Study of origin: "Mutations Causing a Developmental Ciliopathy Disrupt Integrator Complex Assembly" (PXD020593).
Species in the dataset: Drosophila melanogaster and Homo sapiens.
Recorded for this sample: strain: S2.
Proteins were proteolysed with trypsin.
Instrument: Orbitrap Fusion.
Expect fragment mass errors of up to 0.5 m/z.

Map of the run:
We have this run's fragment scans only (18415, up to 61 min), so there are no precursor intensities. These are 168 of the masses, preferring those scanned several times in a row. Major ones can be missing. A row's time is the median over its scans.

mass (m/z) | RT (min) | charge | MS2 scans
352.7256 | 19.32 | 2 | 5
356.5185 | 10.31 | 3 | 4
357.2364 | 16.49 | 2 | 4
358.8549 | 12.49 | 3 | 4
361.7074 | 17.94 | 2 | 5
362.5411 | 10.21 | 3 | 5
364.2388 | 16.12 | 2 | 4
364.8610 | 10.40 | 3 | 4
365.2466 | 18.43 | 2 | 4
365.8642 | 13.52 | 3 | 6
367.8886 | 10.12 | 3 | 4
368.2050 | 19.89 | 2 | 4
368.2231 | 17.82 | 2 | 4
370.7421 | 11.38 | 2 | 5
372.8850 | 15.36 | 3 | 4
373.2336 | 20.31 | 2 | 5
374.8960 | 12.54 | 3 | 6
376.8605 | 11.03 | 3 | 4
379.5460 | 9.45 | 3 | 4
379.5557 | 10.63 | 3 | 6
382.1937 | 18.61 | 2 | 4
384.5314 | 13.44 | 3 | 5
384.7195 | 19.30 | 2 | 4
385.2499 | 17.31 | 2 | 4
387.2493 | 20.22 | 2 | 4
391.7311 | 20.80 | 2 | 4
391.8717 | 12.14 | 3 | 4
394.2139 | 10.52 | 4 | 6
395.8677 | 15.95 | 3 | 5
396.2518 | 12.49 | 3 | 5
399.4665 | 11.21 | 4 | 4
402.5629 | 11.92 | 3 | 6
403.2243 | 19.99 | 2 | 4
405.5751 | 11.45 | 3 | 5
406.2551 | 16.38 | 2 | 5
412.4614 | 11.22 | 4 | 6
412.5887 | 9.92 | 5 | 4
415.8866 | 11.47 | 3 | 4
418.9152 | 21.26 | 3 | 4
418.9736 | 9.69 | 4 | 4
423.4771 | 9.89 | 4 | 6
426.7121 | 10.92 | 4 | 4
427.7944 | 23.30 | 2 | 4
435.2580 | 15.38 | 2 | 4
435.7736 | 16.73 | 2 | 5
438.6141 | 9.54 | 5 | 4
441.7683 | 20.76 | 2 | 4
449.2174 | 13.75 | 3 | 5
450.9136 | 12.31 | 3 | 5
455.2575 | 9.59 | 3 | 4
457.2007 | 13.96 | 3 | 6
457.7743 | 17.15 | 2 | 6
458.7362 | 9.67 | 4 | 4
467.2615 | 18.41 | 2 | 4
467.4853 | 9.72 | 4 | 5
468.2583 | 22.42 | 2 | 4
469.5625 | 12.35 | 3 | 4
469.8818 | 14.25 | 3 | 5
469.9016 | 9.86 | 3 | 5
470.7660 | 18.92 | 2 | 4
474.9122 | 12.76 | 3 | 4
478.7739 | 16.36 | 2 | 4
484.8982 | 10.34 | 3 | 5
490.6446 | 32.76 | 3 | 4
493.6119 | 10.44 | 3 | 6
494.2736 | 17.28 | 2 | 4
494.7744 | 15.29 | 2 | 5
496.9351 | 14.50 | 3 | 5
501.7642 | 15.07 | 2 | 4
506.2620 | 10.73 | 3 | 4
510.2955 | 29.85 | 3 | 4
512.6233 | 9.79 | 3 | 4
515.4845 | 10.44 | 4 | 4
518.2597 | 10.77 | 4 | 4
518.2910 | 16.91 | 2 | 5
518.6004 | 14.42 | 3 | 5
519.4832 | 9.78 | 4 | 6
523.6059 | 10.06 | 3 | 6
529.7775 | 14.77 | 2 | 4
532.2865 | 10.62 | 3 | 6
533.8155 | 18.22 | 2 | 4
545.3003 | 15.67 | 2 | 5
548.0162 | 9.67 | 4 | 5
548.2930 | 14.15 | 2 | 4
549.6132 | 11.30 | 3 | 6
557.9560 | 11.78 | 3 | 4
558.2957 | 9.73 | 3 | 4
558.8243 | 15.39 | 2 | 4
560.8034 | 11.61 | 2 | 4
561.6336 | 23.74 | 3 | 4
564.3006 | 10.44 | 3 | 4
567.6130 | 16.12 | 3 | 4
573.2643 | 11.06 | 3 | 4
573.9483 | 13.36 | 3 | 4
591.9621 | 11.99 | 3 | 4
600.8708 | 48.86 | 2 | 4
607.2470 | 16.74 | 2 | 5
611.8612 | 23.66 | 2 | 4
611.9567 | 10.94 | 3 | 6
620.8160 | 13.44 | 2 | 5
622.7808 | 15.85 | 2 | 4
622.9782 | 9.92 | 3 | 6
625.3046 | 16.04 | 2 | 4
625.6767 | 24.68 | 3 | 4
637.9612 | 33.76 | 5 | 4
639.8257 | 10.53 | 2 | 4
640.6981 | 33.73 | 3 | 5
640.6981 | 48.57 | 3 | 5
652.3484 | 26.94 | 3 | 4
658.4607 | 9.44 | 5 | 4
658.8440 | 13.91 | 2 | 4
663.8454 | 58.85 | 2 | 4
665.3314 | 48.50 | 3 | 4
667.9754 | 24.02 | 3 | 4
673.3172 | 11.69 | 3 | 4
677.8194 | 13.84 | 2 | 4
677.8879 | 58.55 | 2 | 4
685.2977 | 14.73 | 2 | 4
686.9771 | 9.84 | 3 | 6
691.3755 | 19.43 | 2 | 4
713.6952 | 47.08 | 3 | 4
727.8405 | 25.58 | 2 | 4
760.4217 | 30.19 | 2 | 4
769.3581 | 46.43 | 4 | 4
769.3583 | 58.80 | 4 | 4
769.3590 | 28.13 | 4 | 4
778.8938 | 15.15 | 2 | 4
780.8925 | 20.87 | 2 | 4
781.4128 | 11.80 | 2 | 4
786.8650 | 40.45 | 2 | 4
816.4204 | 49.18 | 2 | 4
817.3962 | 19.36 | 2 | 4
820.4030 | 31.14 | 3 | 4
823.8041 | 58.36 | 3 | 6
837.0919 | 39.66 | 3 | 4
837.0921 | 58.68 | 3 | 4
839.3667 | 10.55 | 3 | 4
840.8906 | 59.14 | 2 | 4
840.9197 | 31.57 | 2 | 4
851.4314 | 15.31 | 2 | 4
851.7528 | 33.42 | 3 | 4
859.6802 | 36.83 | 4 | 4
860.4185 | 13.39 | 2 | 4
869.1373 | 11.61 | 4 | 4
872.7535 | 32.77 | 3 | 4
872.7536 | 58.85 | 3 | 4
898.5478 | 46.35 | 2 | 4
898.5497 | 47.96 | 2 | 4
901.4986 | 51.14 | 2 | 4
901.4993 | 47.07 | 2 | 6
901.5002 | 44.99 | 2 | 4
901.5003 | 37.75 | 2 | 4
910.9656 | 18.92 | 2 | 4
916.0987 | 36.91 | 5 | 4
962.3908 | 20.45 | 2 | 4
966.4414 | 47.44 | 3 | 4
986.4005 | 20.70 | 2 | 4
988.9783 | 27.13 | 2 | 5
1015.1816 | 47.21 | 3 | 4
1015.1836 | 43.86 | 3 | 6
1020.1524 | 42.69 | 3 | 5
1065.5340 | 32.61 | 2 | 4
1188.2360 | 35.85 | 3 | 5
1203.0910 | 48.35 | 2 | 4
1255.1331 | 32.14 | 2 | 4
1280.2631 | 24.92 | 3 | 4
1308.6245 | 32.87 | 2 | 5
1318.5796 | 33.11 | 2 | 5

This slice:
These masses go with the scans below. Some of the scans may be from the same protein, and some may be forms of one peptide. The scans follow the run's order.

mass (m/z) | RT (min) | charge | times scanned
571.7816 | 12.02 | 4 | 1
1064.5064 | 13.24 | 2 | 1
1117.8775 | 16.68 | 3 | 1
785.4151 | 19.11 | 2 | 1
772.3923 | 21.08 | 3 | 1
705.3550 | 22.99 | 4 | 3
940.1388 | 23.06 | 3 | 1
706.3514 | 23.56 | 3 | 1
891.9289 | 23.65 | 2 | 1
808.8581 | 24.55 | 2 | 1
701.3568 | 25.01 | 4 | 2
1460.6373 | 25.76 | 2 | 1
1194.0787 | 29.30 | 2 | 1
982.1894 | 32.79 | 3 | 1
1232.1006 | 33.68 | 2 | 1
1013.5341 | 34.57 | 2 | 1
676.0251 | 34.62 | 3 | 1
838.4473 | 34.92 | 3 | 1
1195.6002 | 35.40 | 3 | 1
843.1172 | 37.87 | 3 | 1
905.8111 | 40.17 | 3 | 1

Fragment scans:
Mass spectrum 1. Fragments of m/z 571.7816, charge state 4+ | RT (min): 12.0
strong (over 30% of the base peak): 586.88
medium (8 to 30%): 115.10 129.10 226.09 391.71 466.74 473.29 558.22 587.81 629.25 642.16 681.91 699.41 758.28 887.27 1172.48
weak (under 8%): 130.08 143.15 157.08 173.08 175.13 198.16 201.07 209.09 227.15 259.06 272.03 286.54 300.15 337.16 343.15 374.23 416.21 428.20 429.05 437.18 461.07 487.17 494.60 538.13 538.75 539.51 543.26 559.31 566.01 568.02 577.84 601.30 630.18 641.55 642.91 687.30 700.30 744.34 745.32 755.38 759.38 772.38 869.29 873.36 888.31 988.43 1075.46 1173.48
Top candidate: SKEAAAAEEPQPSDEGDVVAKR, 99%
Peak annotations: y1 +R (175.13) | y3 +AK (374.23) | y4 +V (473.29) | y6 +DV (687.30) | y7 +G (744.34) | y8 +E (873.36) | y8²⁺ (437.18) | y9 +D (988.43) | y10 +S (1075.46) | y11 +P (1172.48) | y11²⁺ (586.88) | y11³⁺ (391.71) | y13²⁺ +PQ (699.41) | y13³⁺ (466.74) | b3²⁺ +SKE (173.08) | b4 +A (416.21) | b5 +A (487.17) | b6 +A (558.22) | b7 +A (629.25) | b8 +E (758.28) | b9 +E (887.27) | y1-H2O (157.08) | b9-H2O (869.29) | a7 (601.30) | b6 iso1 (559.31) | b7 iso1 (630.18) | b8 iso1 (759.38) | b9 iso1 (888.31) | y11 iso1 (1173.48)

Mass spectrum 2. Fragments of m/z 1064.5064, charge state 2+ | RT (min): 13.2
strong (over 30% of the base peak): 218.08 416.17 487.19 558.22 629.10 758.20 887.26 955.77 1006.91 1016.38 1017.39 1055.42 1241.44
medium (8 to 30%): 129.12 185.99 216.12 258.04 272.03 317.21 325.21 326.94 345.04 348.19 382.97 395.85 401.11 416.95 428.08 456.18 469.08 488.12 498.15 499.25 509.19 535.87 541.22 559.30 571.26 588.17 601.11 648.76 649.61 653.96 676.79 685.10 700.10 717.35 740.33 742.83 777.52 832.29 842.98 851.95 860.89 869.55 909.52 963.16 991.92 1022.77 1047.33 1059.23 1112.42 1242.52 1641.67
Compared with scan 1, this peptide measures about 156.10 Da lighter. The peaks in common include scan 1's b5, b6, b7, b8 and b9. Shifted by that mass: scan 1's y3 to 218.08 (y2 here), y4 to 317.21 (y3 here), y7 to 588.17 (y6 here), y8 to 717.35 (y7 here), y9 to 832.29 (y8 here).
Top candidate: SKEAAAAEEPQPSDEGDVVAK, 99%
Peak annotations: y2 +AK (218.08) | y3 +V (317.21) | y6 +GDV (588.17) | y7 +E (717.35) | y8 +D (832.29) | y10 +PS (1016.38) | y12 +PQ (1241.44) | y16 (1641.67) | b2 +SK (216.12) | b3 +E (345.04) | b5 +AA (487.19) | b6 +A (558.22) | b7 +A (629.10) | b8 +E (758.20) | b9 +E (887.26) | b11 +PQ (1112.42) | b13²⁺ +PS (648.76) | b19²⁺ (955.77) | y1-H2O (129.12) | y6-NH3 (571.26) | b3-H2O (326.94) | b5-H2O (469.08) | b6-NH3 (541.22) | b8-H2O (740.33) | a7 (601.11) | y4 or b4 (416.17) | precursor-H2O²⁺ (1055.42) | b6 iso1 (559.30) | y12 iso1 (1242.52)

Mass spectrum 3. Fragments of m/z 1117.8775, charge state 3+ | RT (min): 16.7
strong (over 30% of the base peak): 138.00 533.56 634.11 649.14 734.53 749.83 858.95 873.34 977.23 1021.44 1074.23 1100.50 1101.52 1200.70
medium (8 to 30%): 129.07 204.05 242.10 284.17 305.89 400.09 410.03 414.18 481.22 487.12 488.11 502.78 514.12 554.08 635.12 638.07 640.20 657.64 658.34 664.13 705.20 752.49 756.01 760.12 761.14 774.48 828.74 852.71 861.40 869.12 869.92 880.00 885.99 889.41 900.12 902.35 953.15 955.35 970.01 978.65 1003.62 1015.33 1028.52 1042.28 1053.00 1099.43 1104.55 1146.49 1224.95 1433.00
Top candidate: none found

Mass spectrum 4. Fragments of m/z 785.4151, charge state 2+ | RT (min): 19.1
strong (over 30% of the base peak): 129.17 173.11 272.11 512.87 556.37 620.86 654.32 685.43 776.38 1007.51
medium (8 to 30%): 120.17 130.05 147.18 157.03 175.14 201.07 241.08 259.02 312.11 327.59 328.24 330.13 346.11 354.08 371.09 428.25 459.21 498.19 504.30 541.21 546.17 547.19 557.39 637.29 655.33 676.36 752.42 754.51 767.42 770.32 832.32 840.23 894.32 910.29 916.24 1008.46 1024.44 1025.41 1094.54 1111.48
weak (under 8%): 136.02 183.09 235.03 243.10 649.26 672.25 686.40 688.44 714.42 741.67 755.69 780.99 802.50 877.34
Top candidate: SLEESPSADLLRPR, 99%
Peak annotations: y1 +R (175.14) | y2 +P (272.11) | y3 +R (428.25) | y4 +L (541.21) | y5 +L (654.32) | y7 +AD (840.23) | y9 +PS (1024.44) | y9²⁺ (512.87) | y10 +S (1111.48) | y10²⁺ (556.37) | y11²⁺ +E (620.86) | y12²⁺ +E (685.43) | b2 +SL (201.07) | b3 +E (330.13) | b4 +E (459.21) | b5 +S (546.17) | b9 (916.24) | y1-H2O (157.03) | y5-NH3 (637.29) | y6-NH3 (752.42) | y10-NH3 (1094.54) | b2-H2O (183.09) | b3-H2O (312.11) | a2 (173.11) | precursor-H2O²⁺ (776.38) | y5 iso1 (655.33) | y9 iso1 (1025.41)

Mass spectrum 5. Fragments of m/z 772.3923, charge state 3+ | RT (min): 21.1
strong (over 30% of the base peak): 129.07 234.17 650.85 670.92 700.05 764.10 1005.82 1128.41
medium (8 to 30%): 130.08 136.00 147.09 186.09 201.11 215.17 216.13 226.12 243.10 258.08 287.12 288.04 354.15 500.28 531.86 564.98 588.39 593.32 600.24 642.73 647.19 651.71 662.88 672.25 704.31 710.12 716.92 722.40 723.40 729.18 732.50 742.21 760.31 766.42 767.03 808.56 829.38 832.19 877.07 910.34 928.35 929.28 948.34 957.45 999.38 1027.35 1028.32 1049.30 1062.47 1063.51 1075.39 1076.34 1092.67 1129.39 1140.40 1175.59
Top candidate: MSSPC(+57.02)HVEVILTEKEELVSK, 99%
Peak annotations: y1 +K (147.09) | y2 +S (234.17) | y6 (704.31) | y9 +TEK (1062.47) | y10 +L (1175.59) | y10²⁺ (588.39) | y14²⁺ (808.56) | y15²⁺ +H (877.07) | y16²⁺ +C(+57.02) (957.45) | y17²⁺ +P (1005.82) | y17³⁺ (670.92) | y18²⁺ +S (1049.30) | y19²⁺ +S (1092.67) | b8 (928.35) | b9 +V (1027.35) | b10 +I (1140.40) | b13²⁺ +LTE (742.21) | y1-H2O (129.07) | a9 (999.38) | b3-H2O or y5²⁺ (288.04) | b6 or y18³⁺ (700.05) | precursor-H2O³⁺ (766.42) | b8 iso1 (929.28) | y9 iso1 (1063.51)

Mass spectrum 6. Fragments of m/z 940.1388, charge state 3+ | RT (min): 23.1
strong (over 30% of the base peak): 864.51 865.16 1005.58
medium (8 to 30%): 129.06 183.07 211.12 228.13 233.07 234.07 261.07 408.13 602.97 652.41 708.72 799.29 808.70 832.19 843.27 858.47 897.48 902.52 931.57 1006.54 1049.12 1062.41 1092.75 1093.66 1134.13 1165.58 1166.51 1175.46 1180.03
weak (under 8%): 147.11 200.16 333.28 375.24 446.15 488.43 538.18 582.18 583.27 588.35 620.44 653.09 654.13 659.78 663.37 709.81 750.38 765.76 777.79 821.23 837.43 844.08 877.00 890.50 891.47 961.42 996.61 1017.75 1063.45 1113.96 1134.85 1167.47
Against scan 5, this peptide measures about 503.24 Da heavier. Recurring here: that scan's y2, y9, y10, y10²⁺, y14²⁺, y15²⁺, y17²⁺ and y19²⁺.
Top candidate: INPYM(+15.99)SSPC(+57.02)HVEVILTEKEELVSK, 99%
Peak annotations: y1 +K (147.11) | y2 +S (234.07) | y3 +V (333.28) | y4 +L (446.15) | y8 (961.42) | y9 +T (1062.41) | y10 +L (1175.46) | y10²⁺ (588.35) | y14²⁺ (808.70) | y15²⁺ +H (877.00) | y17²⁺ +PC(+57.02) (1005.58) | y19²⁺ +SS (1092.75) | y20²⁺ +M(+15.99) (1166.51) | y20³⁺ (777.79) | y22³⁺ +PY (864.51) | y23³⁺ +N (902.52) | b2 +IN (228.13) | b13²⁺ (765.76) | y1-H2O (129.06) | y14-H2O²⁺ (799.29) | b2-NH3 (211.12) | a2 (200.16) | y7 or y21³⁺ (832.19) | y18²⁺ or b18-H2O²⁺ (1049.12) | y9 iso1 (1063.45)

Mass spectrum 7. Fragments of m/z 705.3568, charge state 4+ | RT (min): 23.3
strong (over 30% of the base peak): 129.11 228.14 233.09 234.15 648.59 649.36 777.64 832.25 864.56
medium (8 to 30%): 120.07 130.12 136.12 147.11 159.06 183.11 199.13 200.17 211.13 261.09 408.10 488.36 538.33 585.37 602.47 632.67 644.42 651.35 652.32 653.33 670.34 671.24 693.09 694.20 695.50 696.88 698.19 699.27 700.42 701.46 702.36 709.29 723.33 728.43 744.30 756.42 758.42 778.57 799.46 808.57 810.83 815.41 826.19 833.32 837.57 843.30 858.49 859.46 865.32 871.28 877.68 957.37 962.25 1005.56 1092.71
The same neutral mass as scan 6, in a different charge state and at about the same time. Recurring here: scan 6's b2, y1, y2, y14²⁺, y17²⁺, y19²⁺, y20³⁺ and y22³⁺.
Top candidate: INPYM(+15.99)SSPC(+57.02)HVEVILTEKEELVSK, 99%
Peak annotations: y1 +K (147.11) | y2 +S (234.15) | y14²⁺ (808.57) | y16²⁺ +C(+57.02)H (957.37) | y17²⁺ +P (1005.56) | y19²⁺ +SS (1092.71) | y20³⁺ +M(+15.99) (777.64) | y22³⁺ +PY (864.56) | b2 +IN (228.14) | b4 +PY (488.36) | b10²⁺ (602.47) | y1-H2O (129.11) | y7-NH3 (815.41) | b2-NH3 (211.13) | a2 (200.17) | y7 or y21³⁺ (832.25) | immonium Y (136.12)

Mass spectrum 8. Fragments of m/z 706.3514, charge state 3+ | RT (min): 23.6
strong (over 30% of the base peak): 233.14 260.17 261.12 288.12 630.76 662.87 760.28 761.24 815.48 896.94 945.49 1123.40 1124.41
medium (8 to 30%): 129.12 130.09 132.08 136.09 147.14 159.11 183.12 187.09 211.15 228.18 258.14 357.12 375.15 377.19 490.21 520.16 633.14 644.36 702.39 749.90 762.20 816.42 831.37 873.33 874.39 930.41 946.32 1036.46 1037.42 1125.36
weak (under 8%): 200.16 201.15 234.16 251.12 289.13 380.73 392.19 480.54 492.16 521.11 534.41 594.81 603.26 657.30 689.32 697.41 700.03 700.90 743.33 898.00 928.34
Relative to scan 6, the neutral mass is about 701.36 Da lighter. Recurring here: scan 6's b2 and y1. Shifted by that mass, divided by the ion's charge: scan 6's y20²⁺ to 815.48 (y14²⁺ here), y22³⁺ to 630.76 (y16³⁺ here).
Top candidate: INPYMSSPC(+57.02)HVEVILTEK, 99%
Peak annotations: y1 +K (147.14) | y3 +TE (377.19) | y4 +L (490.21) | y5 +I (603.26) | y6 +V (702.39) | y7 +E (831.37) | y8 +V (930.41) | y9²⁺ +H (534.41) | y11²⁺ +PC(+57.02) (662.87) | y13²⁺ +SS (749.90) | y14²⁺ +M (815.48) | y15²⁺ +Y (896.94) | y16²⁺ +P (945.49) | y16³⁺ (630.76) | b2 +IN (228.18) | y1-H2O (129.12) | y2-H2O (258.14) | y12-H2O²⁺ (697.41) | b2-NH3 (211.15) | b6-NH3 (689.32) | b8-NH3 (873.33) | a2 (200.16) | immonium Y (136.09) | b8-NH3 iso1 (874.39)

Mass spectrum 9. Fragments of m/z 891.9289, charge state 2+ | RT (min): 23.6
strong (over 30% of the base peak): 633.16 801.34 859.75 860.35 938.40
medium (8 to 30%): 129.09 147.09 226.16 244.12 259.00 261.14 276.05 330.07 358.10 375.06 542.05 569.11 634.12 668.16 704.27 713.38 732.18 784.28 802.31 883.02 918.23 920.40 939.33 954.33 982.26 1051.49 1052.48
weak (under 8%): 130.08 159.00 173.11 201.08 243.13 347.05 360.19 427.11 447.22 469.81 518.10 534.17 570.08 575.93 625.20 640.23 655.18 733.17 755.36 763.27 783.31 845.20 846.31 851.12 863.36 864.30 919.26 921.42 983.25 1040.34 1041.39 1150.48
Top candidate: (-17.03)-QM(+15.99)VC(+57.02)DVLHPGLSSVNK, 99%
Peak annotations: y1 +K (147.09) | y2 +N (261.14) | y3 +V (360.19) | y4 +S (447.22) | y5 +S (534.17) | y7 +GL (704.27) | y8 +P (801.34) | y9 +H (938.40) | y9²⁺ (469.81) | y10 +L (1051.49) | y11 +V (1150.48) | y11²⁺ (575.93) | y13²⁺ +C(+57.02)D (713.38) | b2 +(-17.03)-QM(+15.99) (259.00) | b3 +V (358.10) | b4 +C(+57.02) (518.10) | b5 +D (633.16) | b6 +V (732.18) | b7 +L (845.20) | b8 +H (982.26) | y1-H2O (129.09) | y2-H2O (243.13) | y2-NH3 (244.12) | y8-H2O (783.31) | y8-NH3 (784.28) | y9-H2O (920.40) | a3 (330.07) | a8 (954.33) | precursor-H2O²⁺ (883.02) | b5 iso1 (634.12) | b6 iso1 (733.17) | y8 iso1 (802.31) | b7 iso1 (846.31) | y9 iso1 (939.33) | b8 iso1 (983.25) | y10 iso1 (1052.48)

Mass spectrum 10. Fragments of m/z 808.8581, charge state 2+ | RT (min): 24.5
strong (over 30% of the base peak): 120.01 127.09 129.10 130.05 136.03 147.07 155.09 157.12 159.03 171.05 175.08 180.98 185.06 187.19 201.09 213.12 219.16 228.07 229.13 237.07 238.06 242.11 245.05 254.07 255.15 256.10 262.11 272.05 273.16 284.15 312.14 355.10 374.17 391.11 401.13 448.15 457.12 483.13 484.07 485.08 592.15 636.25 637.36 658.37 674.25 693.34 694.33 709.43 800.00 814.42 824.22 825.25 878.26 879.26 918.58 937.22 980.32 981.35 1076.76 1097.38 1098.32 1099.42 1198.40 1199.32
Top candidate: GPTYTC(+57.02)LMTGSWDK, 99%
Peak annotations: y1 +K (147.07) | y2 +D (262.11) | y3 +W (448.15) | y5 +GS (592.15) | y6 +T (693.34) | y7 +M (824.22) | y8 +L (937.22) | y9 +C(+57.02) (1097.38) | y10 +T (1198.40) | b2 +GP (155.09) | b3 +T (256.10) | b3-H2O (238.06) | b4-H2O (401.13) | a2 (127.09) | a3 (228.07) | precursor-H2O²⁺ (800.00) | immonium Y (136.03) | immonium W (159.03) | y6 iso1 (694.33) | y7 iso1 (825.25) | y9 iso1 (1098.32) | y10 iso1 (1199.32)

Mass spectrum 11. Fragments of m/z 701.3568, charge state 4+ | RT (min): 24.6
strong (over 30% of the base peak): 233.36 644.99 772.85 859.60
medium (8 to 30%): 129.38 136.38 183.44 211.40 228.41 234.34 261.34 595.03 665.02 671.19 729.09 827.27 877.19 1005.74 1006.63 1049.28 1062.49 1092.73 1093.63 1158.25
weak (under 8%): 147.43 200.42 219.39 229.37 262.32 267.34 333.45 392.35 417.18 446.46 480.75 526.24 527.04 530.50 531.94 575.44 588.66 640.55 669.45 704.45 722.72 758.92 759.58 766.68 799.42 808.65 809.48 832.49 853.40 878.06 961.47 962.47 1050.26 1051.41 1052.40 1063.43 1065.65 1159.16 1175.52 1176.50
Relative to scan 6, the neutral mass is about 16.00 Da lighter. Shared peaks include that scan's y3, y4, y9, y10²⁺, y14²⁺, y15²⁺, y17²⁺ and y19²⁺. Shifted by that mass, divided by the ion's charge: that scan's y20²⁺ to 1158.25, y20³⁺ to 772.85, y22³⁺ to 859.60.
Top candidate: INPYMSSPC(+57.02)HVEVILTEKEELVSK, 99%
Peak annotations: y1 +K (147.43) | y3 +VS (333.45) | y4 +L (446.46) | y5 +E (575.44) | y6 +E (704.45) | y7 +K (832.49) | y9 +TE (1062.49) | y9²⁺ (531.94) | y10²⁺ +L (588.66) | y11²⁺ +I (644.99) | y14²⁺ +VEV (808.65) | y15²⁺ +H (877.19) | y17²⁺ +PC(+57.02) (1005.74) | y17³⁺ (671.19) | y18²⁺ +S (1049.28) | y19²⁺ +S (1092.73) | y19³⁺ (729.09) | y20²⁺ +M (1158.25) | y20³⁺ (772.85) | y22³⁺ +PY (859.60) | b2 +IN (228.41) | y1-H2O (129.38) | y17-H2O³⁺ (665.02) | b2-NH3 (211.40) | a2 (200.42) | immonium Y (136.38) | y9 iso1 (1063.43)

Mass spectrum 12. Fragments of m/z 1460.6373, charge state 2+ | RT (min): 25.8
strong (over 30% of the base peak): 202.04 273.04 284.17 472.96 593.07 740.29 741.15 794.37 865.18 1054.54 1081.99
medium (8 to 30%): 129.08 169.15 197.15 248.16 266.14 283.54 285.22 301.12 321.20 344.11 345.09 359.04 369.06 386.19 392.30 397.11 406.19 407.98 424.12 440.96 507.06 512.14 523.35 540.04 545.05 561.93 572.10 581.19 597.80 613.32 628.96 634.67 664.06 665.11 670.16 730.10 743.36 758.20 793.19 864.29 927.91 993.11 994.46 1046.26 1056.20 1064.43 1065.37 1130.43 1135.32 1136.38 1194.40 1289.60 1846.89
Top candidate: SNAAPVSMPSLDDDNEAAAAEAEASEETK, 99%
Peak annotations: y2 +TK (248.16) | y5 +SEE (593.07) | y6 +A (664.06) | y7 +E (793.19) | y8 +A (864.29) | y9 +E (993.11) | y10 +A (1064.43) | y11 +A (1135.32) | y21²⁺ (1081.99) | b2 +SN (202.04) | b3 +A (273.04) | b4 +A (344.11) | b5 +P (440.96) | b6 +V (540.04) | b8 +SM (758.20) | y1-H2O (129.08) | y3-H2O (359.04) | b5-NH3 (424.12) | b6-NH3 (523.35) | b8-H2O (740.29) | b8-NH3 (741.15) | a6 (512.14) | y6 iso1 (665.11) | y11 iso1 (1136.38)

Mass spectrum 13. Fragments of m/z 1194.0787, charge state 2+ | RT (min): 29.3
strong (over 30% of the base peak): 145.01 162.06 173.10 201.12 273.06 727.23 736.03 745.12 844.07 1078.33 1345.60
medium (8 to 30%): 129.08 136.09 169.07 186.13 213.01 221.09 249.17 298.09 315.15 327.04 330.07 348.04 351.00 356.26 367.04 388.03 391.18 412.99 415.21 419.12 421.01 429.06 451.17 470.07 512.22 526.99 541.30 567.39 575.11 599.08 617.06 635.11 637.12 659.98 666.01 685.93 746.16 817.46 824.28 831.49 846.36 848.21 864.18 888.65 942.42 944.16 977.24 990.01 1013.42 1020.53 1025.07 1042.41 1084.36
Top candidate: TFTTYADNQPAVTIQVFEGER, 90%
Peak annotations: y5 (637.12) | y6 +V (736.03) | y7 +Q (864.18) | y8 +I (977.24) | y9 +T (1078.33) | y12 +PAV (1345.60) | b2 +TF (249.17) | b4 +TT (451.17) | b9 (1042.41) | y7-H2O (846.36) | a2 (221.09) | immonium Y (136.09)

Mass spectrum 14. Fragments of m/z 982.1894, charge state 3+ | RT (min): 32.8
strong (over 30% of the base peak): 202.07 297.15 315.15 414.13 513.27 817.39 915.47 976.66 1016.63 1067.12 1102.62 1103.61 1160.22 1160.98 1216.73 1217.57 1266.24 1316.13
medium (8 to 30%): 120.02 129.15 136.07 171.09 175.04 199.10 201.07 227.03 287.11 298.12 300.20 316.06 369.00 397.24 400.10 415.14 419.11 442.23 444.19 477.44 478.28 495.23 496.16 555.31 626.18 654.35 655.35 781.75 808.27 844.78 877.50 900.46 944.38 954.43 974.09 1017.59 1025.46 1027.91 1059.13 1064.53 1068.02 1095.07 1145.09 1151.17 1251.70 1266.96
Top candidate: NSIVVIDATPFRQWYEAHYVLPLGR, 99%
Peak annotations: y1 +R (175.04) | y4 +PLG (442.23) | y5 +L (555.31) | y6 +V (654.35) | y7 +Y (817.39) | y8 +H (954.43) | y9 +A (1025.46) | y16²⁺ (1016.63) | y17²⁺ +T (1067.12) | y18²⁺ +A (1102.62) | y19²⁺ +D (1160.22) | y20²⁺ +I (1216.73) | y21²⁺ +V (1266.24) | y22²⁺ +V (1316.13) | y22³⁺ (877.50) | y23³⁺ +I (915.47) | y24³⁺ +S (944.38) | b2 +NS (202.07) | b3 +I (315.15) | b4 +V (414.13) | b5 +V (513.27) | b18²⁺ (1064.53) | y19-H2O²⁺ (1151.17) | b3-H2O (297.15) | b4-NH3 (397.24) | b5-H2O (495.23) | a3 (287.11) | immonium F (120.02) | immonium Y (136.07) | b4 iso1 (415.14) | y6 iso1 (655.35)

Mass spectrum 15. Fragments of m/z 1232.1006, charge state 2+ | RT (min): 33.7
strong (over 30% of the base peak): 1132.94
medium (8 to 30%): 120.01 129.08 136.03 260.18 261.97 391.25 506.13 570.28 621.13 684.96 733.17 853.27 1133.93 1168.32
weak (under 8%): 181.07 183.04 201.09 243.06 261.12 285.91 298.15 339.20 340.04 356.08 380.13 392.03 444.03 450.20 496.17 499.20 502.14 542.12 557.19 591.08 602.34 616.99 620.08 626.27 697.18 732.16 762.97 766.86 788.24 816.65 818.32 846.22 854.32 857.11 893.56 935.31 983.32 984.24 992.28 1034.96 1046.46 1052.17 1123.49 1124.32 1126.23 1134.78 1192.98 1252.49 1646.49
Top candidate: KAPPTAEELDAELDSYINDMKI, 99%
Peak annotations: y2 +KI (260.18) | y3 +M (391.25) | y4 +D (506.13) | y5 +N (620.08) | y6 +I (733.17) | y8 +SY (983.32) | y20²⁺ (1132.94) | y21²⁺ +A (1168.32) | b11 (1123.49) | b12 +E (1252.49) | y2-NH3 (243.06) | b2-NH3 (183.04) | immonium Y (136.03)

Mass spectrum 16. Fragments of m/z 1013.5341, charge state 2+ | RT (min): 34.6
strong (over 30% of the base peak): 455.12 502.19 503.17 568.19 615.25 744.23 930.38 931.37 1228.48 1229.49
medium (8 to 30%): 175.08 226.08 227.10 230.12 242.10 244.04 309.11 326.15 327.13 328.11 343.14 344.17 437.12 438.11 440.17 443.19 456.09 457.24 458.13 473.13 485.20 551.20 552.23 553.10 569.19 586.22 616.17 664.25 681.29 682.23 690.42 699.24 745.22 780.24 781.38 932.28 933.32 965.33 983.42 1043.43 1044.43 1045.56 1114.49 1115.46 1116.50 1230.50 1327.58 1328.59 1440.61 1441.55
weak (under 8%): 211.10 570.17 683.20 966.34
Top candidate: ENTQLLVNAIWELPTER, 99%
Peak annotations: y1 +R (175.08) | y4 +PTE (502.19) | y5 +L (615.25) | y6 +E (744.23) | y7 +W (930.38) | y8 +I (1043.43) | y9 +A (1114.49) | y10 +N (1228.48) | y11 +V (1327.58) | y11²⁺ (664.25) | y12 +L (1440.61) | b2 +EN (244.04) | b4 +TQ (473.13) | b5 +L (586.22) | b6 +L (699.24) | b9 +VNA (983.42) | y4-NH3 (485.20) | b2-H2O (226.08) | b3-H2O (327.13) | b4-H2O (455.12) | b5-H2O (568.19) | b6-H2O (681.29) | b6-NH3 (682.23) | b7-H2O (780.24) | b7-NH3 (781.38) | b9-H2O (965.33) | y4 iso1 (503.17) | y5 iso1 (616.17) | b6-NH3 iso1 (683.20) | y6 iso1 (745.22) | y7 iso1 (931.37) | y8 iso1 (1044.43) | y10 iso1 (1229.49) | y11 iso1 (1328.59) | y12 iso1 (1441.55)

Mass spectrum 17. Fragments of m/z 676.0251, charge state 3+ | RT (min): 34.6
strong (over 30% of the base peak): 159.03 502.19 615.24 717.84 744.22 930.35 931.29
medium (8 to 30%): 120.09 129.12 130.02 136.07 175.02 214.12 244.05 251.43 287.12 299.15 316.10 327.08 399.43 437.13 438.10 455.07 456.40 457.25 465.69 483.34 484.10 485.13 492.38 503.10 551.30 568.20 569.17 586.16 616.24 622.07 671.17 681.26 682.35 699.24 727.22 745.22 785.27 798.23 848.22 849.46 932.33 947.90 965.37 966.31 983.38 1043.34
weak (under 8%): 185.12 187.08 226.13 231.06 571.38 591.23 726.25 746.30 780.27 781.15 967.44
The same neutral mass as scan 16, at another charge and at about the same time. Recurring here: scan 16's b6, b9, y1, y4, y5, y6, y7 and y8.
Top candidate: ENTQLLVNAIWELPTER, 99%
Peak annotations: y1 +R (175.02) | y4 +PTE (502.19) | y5 +L (615.24) | y6 +E (744.22) | y7 +W (930.35) | y7²⁺ (465.69) | y8 +I (1043.34) | b2 +EN (244.05) | b5 +TQL (586.16) | b6 +L (699.24) | b7 +V (798.23) | b9 +NA (983.38) | b9²⁺ (492.38) | y4-NH3 (485.13) | y6-H2O (726.25) | y6-NH3 (727.22) | b2-H2O (226.13) | b3-H2O (327.08) | b4-H2O (455.07) | b5-H2O (568.20) | b6-H2O (681.26) | b7-H2O (780.27) | b9-H2O (965.37) | b9-H2O²⁺ (483.34) | immonium W (159.03) | y4 iso1 (503.10) | y5 iso1 (616.24) | y6 iso1 (745.22) | y7 iso1 (931.29)

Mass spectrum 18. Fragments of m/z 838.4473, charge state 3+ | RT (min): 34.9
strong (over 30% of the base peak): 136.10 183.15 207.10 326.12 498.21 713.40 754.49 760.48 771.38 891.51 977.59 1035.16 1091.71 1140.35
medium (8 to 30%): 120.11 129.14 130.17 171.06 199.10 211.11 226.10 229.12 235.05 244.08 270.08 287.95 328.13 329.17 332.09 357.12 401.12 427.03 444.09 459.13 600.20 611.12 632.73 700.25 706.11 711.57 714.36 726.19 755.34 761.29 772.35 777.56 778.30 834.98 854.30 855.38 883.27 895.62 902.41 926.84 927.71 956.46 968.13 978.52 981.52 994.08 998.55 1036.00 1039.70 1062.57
Top candidate: AYPLDTALDKPPTDLMAQLLQAK, 99%
Peak annotations: y4 (459.13) | y6 +QL (700.25) | y7 +A (771.38) | y8 +M (902.41) | y13²⁺ (713.40) | y14²⁺ +K (777.56) | y15²⁺ +D (834.98) | y16²⁺ +L (891.51) | y18²⁺ +TA (977.59) | y19²⁺ +D (1035.16) | y20²⁺ +L (1091.71) | y21²⁺ +P (1140.35) | y21³⁺ (760.48) | b2 +AY (235.05) | b3 +P (332.09) | y1-H2O (129.14) | y3-H2O (328.13) | y3-NH3 (329.17) | y9-NH3 (998.55) | a2 (207.10) | immonium Y (136.10) | y7 iso1 (772.35)

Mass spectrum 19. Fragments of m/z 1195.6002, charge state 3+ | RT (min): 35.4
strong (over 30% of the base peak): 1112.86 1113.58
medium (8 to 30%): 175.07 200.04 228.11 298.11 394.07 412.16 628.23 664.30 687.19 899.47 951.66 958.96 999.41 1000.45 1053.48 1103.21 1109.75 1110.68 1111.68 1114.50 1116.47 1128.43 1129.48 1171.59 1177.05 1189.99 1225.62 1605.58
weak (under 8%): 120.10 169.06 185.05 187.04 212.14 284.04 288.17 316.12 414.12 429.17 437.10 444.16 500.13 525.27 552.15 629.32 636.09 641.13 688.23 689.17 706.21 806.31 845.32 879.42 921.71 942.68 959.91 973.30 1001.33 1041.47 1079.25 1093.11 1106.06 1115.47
Top candidate: not identified

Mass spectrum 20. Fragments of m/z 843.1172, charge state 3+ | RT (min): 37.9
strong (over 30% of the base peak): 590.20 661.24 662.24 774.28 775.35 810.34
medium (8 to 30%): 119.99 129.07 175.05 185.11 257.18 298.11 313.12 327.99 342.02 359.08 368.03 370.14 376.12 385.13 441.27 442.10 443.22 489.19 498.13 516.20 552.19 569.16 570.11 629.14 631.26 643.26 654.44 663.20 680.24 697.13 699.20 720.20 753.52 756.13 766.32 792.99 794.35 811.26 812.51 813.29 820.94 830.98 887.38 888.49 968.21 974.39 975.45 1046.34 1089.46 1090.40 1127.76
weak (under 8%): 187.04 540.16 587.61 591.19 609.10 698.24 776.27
Top candidate: ALQQQQIGTLEDLDSLIATINSR, 99%
Peak annotations: y1 +R (175.05) | y3 +NS (376.12) | y4 +I (489.19) | y5 +T (590.20) | y6 +A (661.24) | y7 +I (774.28) | y8 +L (887.38) | y9 +S (974.39) | y10 +D (1089.46) | y15²⁺ (830.98) | b2 +AL (185.11) | b3 +Q (313.12) | b4 +Q (441.27) | b5 +Q (569.16) | b6 +Q (697.13) | b7 +I (810.34) | b15²⁺ (820.94) | y3-NH3 (359.08) | y6-H2O (643.26) | b5-NH3 (552.19) | b6-NH3 (680.24) | b12-H2O²⁺ (654.44) | y5 iso1 (591.19) | y6 iso1 (662.24) | b6 iso1 (698.24) | y7 iso1 (775.35) | b7 iso1 (811.26) | y8 iso1 (888.49) | y9 iso1 (975.45) | y10 iso1 (1090.40)

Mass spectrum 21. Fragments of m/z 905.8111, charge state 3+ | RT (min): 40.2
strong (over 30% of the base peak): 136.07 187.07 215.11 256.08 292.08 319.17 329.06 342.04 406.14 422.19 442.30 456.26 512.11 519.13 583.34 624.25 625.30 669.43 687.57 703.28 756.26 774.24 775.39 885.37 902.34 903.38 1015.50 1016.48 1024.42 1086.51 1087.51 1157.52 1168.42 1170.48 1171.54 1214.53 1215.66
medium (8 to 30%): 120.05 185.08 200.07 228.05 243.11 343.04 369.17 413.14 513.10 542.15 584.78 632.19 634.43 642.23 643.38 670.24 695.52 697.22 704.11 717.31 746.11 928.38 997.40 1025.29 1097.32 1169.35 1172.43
Top candidate: TLNLSINPDEAVAYGAAIQAAILSGDK, 99%
Peak annotations: y3 +GDK (319.17) | y4 +S (406.14) | y5 +L (519.13) | y6 +I (632.19) | y7 +A (703.28) | y9 +QA (902.34) | y10 +I (1015.50) | y11 +A (1086.51) | y12 +A (1157.52) | y13 +G (1214.53) | b2 +TL (215.11) | b3 +N (329.06) | b6 +LSI (642.23) | b7 +N (756.26) | b10 +PDE (1097.32) | b11 +A (1168.42) | b11²⁺ (584.78) | b12²⁺ +V (634.43) | y10-H2O (997.40) | b5-NH3 (512.11) | b6-H2O (624.25) | a2 (187.07) | y8 or y16²⁺ (774.24) | immonium Y (136.07) | y7 iso1 (704.11) | y9 iso1 (903.38) | y10 iso1 (1016.48) | y11 iso1 (1087.51) | b11 iso1 (1169.35) | y13 iso1 (1215.66)

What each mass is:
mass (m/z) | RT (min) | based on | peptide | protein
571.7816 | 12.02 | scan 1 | SKEAAAAEEPQPSDEGDVVAKR | pzg
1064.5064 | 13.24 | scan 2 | SKEAAAAEEPQPSDEGDVVAK | pzg
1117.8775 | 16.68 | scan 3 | unassigned | -
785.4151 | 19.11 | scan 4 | SLEESPSADLLRPR | pzg
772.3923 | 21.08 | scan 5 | MSSPC(+57.02)HVEVILTEKEELVSK | RpL17
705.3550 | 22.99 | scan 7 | INPYM(+15.99)SSPC(+57.02)HVEVILTEKEELVSK | RpL17
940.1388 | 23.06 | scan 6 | INPYM(+15.99)SSPC(+57.02)HVEVILTEKEELVSK | RpL17
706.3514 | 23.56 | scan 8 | INPYMSSPC(+57.02)HVEVILTEK | RpL17
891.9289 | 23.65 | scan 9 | (-17.03)-QM(+15.99)VC(+57.02)DVLHPGLSSVNK | RpS24
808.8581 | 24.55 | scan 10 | GPTYTC(+57.02)LMTGSWDK | Rae1
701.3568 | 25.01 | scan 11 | INPYMSSPC(+57.02)HVEVILTEKEELVSK | RpL17
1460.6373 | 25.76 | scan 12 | SNAAPVSMPSLDDDNEAAAAEAEASEETK | pzg
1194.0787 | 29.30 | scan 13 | TFTTYADNQPAVTIQVFEGER | Hsp68
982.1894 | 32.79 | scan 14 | NSIVVIDATPFRQWYEAHYVLPLGR | RpS8
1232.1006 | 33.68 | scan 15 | KAPPTAEELDAELDSYINDMKI | Ref1
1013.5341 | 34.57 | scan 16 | ENTQLLVNAIWELPTER | Ribosome biogenesis regulatory protein (Q8MR24)
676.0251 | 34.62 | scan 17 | ENTQLLVNAIWELPTER | Ribosome biogenesis regulatory protein (Q8MR24)
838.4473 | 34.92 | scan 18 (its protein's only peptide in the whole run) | AYPLDTALDKPPTDLMAQLLQAK | e(y)3 (rests on one peptide)
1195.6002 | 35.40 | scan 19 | unassigned | -
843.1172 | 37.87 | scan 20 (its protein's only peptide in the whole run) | ALQQQQIGTLEDLDSLIATINSR | Arp5 (rests on one peptide)
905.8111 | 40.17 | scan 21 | TLNLSINPDEAVAYGAAIQAAILSGDK | Hsp68

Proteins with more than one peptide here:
- Scans 1, 2, 4 and 12: 4 peptides of LD15904p (pzg, Q9VP57). These scans cover residues 190-203, 662-690 and 710-731 of its 996 residues.
- Scans 5, 6, 7, 8 and 11: 3 peptides of Large ribosomal subunit protein uL22 (RpL17, Q9W3W8). These scans cover residues 136-159 of its 186 residues.
- Scans 13 and 21: 2 peptides of Heat shock protein 68 (Hsp68, O97125). These scans cover residues 356-382 and 425-445 of its 635 residues.